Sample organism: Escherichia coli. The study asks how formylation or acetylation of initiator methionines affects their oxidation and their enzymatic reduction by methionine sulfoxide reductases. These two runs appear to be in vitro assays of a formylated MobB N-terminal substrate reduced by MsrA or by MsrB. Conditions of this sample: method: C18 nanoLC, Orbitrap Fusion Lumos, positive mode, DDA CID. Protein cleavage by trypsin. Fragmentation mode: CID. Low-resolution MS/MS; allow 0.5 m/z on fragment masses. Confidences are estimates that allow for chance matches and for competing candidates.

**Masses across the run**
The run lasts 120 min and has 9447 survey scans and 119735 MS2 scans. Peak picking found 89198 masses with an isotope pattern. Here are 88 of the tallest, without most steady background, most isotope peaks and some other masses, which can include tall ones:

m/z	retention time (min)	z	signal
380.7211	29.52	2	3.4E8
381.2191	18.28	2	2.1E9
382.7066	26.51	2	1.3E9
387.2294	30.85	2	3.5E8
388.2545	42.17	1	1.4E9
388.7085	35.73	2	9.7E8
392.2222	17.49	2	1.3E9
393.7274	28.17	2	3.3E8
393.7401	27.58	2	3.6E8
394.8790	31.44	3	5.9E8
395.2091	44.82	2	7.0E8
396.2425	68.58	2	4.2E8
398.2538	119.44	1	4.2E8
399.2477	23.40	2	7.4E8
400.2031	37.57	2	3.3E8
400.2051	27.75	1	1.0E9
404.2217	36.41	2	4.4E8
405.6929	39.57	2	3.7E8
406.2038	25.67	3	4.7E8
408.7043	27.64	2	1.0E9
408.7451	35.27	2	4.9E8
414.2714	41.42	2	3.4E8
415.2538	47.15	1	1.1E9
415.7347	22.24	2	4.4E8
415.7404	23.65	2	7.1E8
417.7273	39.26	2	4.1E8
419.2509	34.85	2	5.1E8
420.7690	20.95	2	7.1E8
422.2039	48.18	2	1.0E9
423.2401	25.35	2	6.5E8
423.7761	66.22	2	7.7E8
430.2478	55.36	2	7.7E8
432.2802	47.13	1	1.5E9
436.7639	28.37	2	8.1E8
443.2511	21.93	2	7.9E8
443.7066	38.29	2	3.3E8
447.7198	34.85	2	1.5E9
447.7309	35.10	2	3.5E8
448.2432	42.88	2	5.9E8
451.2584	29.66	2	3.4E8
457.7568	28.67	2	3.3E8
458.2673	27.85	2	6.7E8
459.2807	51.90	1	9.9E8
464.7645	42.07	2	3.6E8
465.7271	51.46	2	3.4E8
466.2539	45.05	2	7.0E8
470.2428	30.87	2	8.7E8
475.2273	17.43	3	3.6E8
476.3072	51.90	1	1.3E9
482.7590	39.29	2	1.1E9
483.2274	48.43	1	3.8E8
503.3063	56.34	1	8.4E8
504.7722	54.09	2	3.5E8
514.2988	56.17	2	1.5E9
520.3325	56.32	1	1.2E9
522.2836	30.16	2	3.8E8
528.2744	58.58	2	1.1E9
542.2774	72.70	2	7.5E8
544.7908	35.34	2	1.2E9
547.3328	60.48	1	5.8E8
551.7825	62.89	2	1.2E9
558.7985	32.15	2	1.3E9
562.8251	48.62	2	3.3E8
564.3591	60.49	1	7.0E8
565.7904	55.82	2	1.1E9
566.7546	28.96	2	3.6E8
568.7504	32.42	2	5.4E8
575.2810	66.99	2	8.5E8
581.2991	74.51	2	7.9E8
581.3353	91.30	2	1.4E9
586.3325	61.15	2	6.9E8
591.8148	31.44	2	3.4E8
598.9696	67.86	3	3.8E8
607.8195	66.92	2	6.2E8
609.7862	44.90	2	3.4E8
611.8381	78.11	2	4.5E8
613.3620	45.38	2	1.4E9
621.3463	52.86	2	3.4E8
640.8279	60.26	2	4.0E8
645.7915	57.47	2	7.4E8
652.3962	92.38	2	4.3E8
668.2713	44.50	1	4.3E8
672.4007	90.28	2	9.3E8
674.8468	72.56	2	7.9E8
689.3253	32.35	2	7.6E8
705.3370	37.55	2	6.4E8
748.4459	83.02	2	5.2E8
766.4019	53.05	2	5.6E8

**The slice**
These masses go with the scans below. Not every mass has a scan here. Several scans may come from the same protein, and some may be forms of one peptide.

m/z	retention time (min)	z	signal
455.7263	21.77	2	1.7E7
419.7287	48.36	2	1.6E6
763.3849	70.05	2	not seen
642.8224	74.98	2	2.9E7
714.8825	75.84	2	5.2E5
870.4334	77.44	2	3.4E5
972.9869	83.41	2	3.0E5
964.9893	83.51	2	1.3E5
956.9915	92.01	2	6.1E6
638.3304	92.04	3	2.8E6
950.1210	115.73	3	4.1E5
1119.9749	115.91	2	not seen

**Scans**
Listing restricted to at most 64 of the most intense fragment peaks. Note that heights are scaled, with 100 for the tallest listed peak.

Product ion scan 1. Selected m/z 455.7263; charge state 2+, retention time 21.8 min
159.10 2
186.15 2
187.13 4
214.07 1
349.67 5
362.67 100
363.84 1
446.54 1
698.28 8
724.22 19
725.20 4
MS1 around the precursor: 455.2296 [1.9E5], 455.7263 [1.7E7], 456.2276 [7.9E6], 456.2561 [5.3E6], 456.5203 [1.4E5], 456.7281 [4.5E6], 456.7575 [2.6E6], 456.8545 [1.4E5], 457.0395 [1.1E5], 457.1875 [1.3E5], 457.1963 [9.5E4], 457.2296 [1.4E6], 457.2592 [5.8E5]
Marked peaks:
- 724.22: y_6
- 362.67: y_6^2
- 187.13: b_2
- 159.10: a_2
- 725.20: y_6 iso1
Plausible peptides:
1. SVPVQHPM[Oxidation]: 40%
2. anything else: 60%
From: Lactaldehyde dehydrogenase (aldA, P25553), if the peptide is right

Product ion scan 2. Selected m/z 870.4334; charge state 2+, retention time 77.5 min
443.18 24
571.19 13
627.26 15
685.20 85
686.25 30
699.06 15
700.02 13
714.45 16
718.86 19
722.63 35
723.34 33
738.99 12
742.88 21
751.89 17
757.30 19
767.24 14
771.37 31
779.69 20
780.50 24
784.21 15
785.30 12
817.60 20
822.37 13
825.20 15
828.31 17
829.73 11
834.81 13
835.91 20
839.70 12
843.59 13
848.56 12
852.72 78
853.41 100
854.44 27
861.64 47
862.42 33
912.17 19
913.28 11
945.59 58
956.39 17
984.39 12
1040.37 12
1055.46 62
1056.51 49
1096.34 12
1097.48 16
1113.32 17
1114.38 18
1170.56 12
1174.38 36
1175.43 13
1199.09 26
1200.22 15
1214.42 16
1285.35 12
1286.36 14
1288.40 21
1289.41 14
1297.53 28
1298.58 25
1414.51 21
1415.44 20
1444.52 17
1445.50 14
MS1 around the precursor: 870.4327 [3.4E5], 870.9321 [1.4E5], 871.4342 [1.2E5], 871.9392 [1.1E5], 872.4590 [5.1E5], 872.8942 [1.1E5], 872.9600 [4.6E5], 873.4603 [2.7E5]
Marked peaks: no ion series assigned
Plausible peptides: unknown

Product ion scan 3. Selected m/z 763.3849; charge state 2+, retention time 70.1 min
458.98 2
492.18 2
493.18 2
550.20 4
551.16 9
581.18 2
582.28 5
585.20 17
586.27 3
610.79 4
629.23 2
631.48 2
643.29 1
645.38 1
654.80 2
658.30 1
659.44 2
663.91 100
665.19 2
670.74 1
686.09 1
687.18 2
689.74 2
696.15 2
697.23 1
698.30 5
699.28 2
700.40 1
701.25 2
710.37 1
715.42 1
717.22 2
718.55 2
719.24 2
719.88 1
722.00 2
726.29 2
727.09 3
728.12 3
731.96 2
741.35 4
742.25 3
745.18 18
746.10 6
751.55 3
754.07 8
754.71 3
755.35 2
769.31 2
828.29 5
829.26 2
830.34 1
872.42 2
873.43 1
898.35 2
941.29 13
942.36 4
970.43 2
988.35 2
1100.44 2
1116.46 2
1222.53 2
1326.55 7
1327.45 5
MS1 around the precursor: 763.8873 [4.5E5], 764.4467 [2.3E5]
Marked peaks:
- 585.20: y_5
- 698.30: y_6
- 769.31: y_7
- 898.35: y_8
- 551.16: y_9^2
- 1326.55: y_11
- 663.91: y_11^2
- 828.29: b_7
- 941.29: b_8
- 1222.53: b_11
- 586.27: y_5 iso1
- 699.28: y_6 iso1
- 829.26: b_7 iso1
- 942.36: b_8 iso1
- 1327.45: y_11 iso1
Plausible peptides:
1. AQPEW[Oxidation]EALPAIER: 90%
From: Lactaldehyde dehydrogenase (aldA, P25553)

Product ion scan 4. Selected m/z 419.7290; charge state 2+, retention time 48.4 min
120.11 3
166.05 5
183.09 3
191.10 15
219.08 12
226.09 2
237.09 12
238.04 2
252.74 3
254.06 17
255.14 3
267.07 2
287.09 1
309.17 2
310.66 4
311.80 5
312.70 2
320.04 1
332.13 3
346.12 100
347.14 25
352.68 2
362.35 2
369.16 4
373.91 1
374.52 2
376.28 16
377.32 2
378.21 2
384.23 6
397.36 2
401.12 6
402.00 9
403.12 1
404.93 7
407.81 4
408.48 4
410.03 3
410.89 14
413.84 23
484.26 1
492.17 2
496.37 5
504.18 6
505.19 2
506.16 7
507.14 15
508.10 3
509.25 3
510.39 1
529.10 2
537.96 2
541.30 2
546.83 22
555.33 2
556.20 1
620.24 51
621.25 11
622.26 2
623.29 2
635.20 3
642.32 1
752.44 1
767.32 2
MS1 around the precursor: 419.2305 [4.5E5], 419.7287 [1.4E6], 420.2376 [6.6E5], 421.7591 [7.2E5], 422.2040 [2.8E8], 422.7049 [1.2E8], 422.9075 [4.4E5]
Marked peaks:
- 507.14: y_4
- 254.06: y_4^2
- 620.24: y_5
- 310.66: y_5^2
- 384.23: y_6^2
- 219.08: b_2
- 332.13: b_3
- 191.10: a_2
- 410.89: prec-H2O^2
- 120.11: immonium F
- 508.10: y_4 iso1
- 621.25: y_5 iso1
Plausible peptides:
1. AFIC[Carbamidomethyl]SIK: 90%
From: Protein SseB (sseB, P0AFZ1)

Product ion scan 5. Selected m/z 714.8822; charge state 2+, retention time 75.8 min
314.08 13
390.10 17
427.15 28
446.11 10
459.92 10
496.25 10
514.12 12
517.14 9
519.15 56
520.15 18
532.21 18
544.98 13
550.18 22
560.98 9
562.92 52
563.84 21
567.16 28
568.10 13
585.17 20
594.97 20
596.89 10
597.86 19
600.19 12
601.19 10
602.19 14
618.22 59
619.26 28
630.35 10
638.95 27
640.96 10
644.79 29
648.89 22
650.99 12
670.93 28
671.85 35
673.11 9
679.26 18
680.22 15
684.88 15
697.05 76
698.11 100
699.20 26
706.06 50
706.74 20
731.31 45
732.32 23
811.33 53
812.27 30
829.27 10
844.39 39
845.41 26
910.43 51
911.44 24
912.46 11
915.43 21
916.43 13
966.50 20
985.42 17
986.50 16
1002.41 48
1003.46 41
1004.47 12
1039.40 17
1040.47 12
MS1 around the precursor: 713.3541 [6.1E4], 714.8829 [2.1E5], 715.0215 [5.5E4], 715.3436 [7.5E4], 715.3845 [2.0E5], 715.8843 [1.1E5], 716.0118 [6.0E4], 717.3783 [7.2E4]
Marked peaks:
- 390.10: y_4
- 519.15: y_5
- 618.22: y_6
- 731.31: y_7
- 844.39: y_8
- 915.43: y_9
- 1002.41: y_10
- 314.08: b_3
- 427.15: b_4
- 514.12: b_5
- 585.17: b_6
- 811.33: b_8
- 910.43: b_9
- 1039.40: b_10
- 600.19: y_6-H2O
- 985.42: y_10-NH3
- 496.25: b_5-H2O
- 567.16: b_6-H2O
- 706.06: prec-H2O^2
- 520.15: y_5 iso1
- 568.10: b_6-H2O iso1
- 619.26: y_6 iso1
- 732.32: y_7 iso1
- 812.27: b_8 iso1
- 845.41: y_8 iso1
- 911.44: b_9 iso1
- 916.43: y_9 iso1
- 1040.47: b_10 iso1
Plausible peptides:
1. [Delta:H(2)C(2)]-ASEISALIVEEGGK: 75%
2. anything else: 25%
From: Lactaldehyde dehydrogenase (aldA, P25553), if the peptide is right

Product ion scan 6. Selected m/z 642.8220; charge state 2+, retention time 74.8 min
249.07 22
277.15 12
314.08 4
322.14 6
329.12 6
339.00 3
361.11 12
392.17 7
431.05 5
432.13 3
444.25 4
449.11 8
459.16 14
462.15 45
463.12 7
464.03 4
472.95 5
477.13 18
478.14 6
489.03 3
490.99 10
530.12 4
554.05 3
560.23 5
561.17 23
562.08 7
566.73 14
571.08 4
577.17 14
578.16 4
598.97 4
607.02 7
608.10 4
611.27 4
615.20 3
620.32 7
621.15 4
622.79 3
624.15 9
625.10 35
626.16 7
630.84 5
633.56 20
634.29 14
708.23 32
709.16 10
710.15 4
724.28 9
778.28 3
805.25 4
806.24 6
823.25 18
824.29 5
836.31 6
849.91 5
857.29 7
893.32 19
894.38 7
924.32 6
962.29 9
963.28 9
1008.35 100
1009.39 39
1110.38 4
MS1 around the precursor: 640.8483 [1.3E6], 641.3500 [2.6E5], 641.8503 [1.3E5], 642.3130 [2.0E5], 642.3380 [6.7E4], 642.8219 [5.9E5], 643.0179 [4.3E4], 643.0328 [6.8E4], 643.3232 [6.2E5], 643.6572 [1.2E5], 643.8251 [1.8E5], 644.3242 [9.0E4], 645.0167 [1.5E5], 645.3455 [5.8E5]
Marked peaks:
- 361.11: y_2
- 462.15: y_3
- 561.17: y_4
- 708.23: y_5
- 836.31: y_6
- 893.32: y_7
- 1008.35: y_8
- 277.15: b_2
- 392.17: b_3
- 449.11: b_4
- 577.17: b_5
- 724.28: b_6
- 823.25: b_7
- 924.32: b_8
- 1110.38: b_9
- 431.05: b_4-H2O
- 560.23: b_5-NH3
- 805.25: b_7-H2O
- 806.24: b_7-NH3
- 249.07: a_2
- 633.56: prec-H2O^2
- 463.12: y_3 iso1
- 562.08: y_4 iso1
- 578.16: b_5 iso1
- 709.16: y_5 iso1
- 824.29: b_7 iso1
- 894.38: y_7 iso1
- 1009.39: y_8 iso1
Plausible peptides:
1. YIDGQFVTWR: 99%
From: Lactaldehyde dehydrogenase (aldA, P25553)

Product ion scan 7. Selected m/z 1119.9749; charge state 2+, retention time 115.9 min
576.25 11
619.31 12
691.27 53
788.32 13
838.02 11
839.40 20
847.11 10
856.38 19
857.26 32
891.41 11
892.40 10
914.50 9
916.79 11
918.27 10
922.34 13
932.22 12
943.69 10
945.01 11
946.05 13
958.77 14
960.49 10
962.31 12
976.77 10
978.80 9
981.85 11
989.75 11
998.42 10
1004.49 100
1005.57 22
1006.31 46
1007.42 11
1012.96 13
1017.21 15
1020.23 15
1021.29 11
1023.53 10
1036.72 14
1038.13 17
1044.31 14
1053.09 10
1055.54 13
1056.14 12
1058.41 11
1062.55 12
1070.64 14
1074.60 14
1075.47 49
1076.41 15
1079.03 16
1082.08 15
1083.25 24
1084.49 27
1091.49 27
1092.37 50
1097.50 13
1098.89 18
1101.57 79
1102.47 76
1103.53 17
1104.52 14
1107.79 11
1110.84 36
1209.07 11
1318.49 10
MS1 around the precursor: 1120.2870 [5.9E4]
Marked peaks: no ion series assigned
Plausible peptides: none found

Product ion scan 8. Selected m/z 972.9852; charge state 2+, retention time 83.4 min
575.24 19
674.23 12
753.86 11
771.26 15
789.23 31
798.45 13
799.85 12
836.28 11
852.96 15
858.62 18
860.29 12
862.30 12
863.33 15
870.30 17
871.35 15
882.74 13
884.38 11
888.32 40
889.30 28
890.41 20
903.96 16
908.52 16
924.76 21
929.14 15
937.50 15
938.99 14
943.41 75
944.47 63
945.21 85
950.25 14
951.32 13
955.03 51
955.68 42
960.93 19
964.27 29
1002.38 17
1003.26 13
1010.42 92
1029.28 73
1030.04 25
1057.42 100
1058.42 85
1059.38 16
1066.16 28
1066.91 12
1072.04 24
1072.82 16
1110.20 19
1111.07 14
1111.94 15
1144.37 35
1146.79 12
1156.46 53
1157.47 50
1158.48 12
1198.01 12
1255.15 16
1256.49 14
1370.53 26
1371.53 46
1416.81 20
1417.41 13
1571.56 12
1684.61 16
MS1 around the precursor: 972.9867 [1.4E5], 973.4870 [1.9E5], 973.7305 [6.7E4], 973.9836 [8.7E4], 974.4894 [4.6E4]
Marked peaks:
- 674.23: y_6
- 943.41: y_9
- 1057.42: y_10
- 1156.46: y_11
- 1370.53: y_13
- 575.24: b_5
- 789.23: b_7
- 888.32: b_8
- 1002.38: b_9
- 771.26: b_7-H2O
- 870.30: b_8-H2O
- 860.29: a_8
- 889.30: b_8 iso1
- 1003.26: b_9 iso1
- 1058.42: y_10 iso1
Plausible peptides:
1. GDAW[Dioxidation]IDVVNPATEAVISR: 35%
2. anything else: 65%
From: Lactaldehyde dehydrogenase (aldA, P25553), if the peptide is right

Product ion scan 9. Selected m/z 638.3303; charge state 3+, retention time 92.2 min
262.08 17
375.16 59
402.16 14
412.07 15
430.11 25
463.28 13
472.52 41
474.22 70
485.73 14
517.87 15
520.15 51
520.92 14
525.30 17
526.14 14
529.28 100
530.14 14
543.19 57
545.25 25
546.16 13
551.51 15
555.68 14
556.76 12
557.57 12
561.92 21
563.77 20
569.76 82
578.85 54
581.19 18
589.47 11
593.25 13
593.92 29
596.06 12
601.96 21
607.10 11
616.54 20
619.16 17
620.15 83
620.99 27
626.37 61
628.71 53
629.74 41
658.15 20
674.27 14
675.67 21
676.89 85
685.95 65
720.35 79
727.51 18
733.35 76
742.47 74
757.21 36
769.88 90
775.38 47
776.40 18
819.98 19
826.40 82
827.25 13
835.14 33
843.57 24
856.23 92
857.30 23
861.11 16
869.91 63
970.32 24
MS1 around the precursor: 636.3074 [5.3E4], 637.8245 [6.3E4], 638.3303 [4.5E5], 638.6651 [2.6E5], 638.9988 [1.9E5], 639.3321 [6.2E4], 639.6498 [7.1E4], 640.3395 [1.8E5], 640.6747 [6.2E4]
Marked peaks:
- 262.08: y_2
- 375.16: y_3
- 474.22: y_4
- 545.25: y_5
- 674.27: y_6
- 775.38: y_7
- 472.52: y_9^2
- 529.28: y_10^2
- 578.85: y_11^2
- 628.71: y_12^2
- 685.95: y_13^2
- 742.47: y_14^2
- 430.11: b_4
- 543.19: b_5
- 658.15: b_6
- 757.21: b_7
- 856.23: b_8
- 970.32: b_9
- 485.73: b_9^2
- 569.76: b_11^2
- 620.15: b_12^2
- 720.35: b_14^2
- 769.88: b_15^2
- 826.40: b_16^2
- 869.91: b_17^2
- 412.07: b_4-H2O
- 776.40: y_7 iso1
- 857.30: b_8 iso1
Plausible peptides:
1. GDAWIDVVNPATEAVISR: 99%
From: Lactaldehyde dehydrogenase (aldA, P25553)

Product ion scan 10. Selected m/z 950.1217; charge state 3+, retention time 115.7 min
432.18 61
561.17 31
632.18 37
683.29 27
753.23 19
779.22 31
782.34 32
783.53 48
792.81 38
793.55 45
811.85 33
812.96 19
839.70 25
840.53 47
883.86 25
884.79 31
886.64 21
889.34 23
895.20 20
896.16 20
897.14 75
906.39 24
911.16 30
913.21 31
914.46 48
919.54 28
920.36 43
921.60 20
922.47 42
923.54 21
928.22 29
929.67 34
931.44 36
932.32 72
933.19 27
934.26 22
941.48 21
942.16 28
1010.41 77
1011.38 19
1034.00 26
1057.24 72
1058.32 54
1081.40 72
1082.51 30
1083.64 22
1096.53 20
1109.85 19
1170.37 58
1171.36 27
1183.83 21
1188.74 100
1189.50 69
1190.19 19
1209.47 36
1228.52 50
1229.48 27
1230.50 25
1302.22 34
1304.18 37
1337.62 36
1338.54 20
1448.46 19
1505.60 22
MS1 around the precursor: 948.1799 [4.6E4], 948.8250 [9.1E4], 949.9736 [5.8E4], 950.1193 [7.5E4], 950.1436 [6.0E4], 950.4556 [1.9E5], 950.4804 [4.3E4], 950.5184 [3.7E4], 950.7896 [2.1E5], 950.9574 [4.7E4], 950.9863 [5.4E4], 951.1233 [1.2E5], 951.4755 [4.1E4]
Marked peaks:
- 432.18: y_3
- 561.17: y_4
- 632.18: y_5
- 779.22: y_6
- 942.16: y_7
- 1057.24: y_8
- 1170.37: y_9
- 1448.46: y_11
- 884.79: y_14^2
- 920.36: y_15^2
- 1034.00: y_17^2
- 1183.83: y_20^2
- 1304.18: y_22^2
- 683.29: b_6
- 782.34: b_7
- 1010.41: b_9
- 1081.40: b_10
- 1228.52: b_11
- 839.70: b_15^2
- 1209.47: b_21^2
- 1302.22: b_22^2
- 1337.62: b_23^2
- 1011.38: b_9 iso1
- 1058.32: y_8 iso1
- 1082.51: b_10 iso1
- 1171.36: y_9 iso1
- 1229.48: b_11 iso1
Plausible peptides:
1. IQQLAEVEVAFTADYIDYM[Oxidation]AEWAR: 99%
From: Lactaldehyde dehydrogenase (aldA, P25553)

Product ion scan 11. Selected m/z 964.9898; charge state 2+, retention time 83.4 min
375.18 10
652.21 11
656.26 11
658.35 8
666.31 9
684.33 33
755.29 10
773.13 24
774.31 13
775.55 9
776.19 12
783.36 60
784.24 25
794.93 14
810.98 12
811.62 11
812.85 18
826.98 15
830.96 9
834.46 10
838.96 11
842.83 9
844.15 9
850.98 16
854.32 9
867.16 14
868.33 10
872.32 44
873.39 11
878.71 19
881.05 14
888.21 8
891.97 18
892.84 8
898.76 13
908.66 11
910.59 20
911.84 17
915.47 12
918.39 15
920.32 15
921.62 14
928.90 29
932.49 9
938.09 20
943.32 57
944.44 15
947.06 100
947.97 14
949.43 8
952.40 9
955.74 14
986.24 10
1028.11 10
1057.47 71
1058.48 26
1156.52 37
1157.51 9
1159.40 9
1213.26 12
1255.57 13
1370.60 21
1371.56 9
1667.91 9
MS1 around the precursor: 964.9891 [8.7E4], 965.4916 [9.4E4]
Compared with scan 9, this peptide measures about 16.00 Da heavier. The peaks in common include that scan's y_3. Shifted by that mass: that scan's b_7 to 773.13, b_8 to 872.32, b_9 to 986.24.
Marked peaks:
- 375.18: y_3
- 943.32: y_9
- 1057.47: y_10
- 1156.52: y_11
- 1255.57: y_12
- 1370.60: y_13
- 773.13: b_7
- 872.32: b_8
- 986.24: b_9
- 755.29: b_7-H2O
- 854.32: b_8-H2O
- 656.26: y_6-H2O or b_6-H2O
- 955.74: prec-H2O^2
- 774.31: b_7 iso1
- 873.39: b_8 iso1
- 944.44: y_9 iso1
- 1058.48: y_10 iso1
- 1157.51: y_11 iso1
- 1371.56: y_13 iso1
Plausible peptides:
1. GDAW[Oxidation]IDVVNPATEAVISR: 70%
2. anything else: 30%
From: Lactaldehyde dehydrogenase (aldA, P25553), if the peptide is right

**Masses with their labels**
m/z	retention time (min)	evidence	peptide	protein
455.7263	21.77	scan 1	SVPVQHPM[Oxidation] (only a guess)	aldA, if the peptide is right
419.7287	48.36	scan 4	AFIC[Carbamidomethyl]SIK	sseB
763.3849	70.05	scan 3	AQPEW[Oxidation]EALPAIER	aldA
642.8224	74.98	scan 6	YIDGQFVTWR	aldA
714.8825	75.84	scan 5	[Delta:H(2)C(2)]-ASEISALIVEEGGK (uncertain)	aldA, if the peptide is right
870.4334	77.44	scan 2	unknown	-
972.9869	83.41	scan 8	GDAW[Dioxidation]IDVVNPATEAVISR (only a guess)	aldA, if the peptide is right
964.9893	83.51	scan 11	GDAW[Oxidation]IDVVNPATEAVISR (uncertain)	aldA, if the peptide is right
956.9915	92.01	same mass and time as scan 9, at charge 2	GDAWIDVVNPATEAVISR	aldA
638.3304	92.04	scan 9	GDAWIDVVNPATEAVISR	aldA
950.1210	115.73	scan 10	IQQLAEVEVAFTADYIDYM[Oxidation]AEWAR	aldA
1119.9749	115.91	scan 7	unknown	-

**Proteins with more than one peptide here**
- Scans 3, 6, 9 and 10: 4 peptides of Lactaldehyde dehydrogenase (aldA, P25553). These scans cover residues 10-37, 56-68 and 97-120 of its 479 residues. Scans 1, 5, 8 and 11 may belong here too.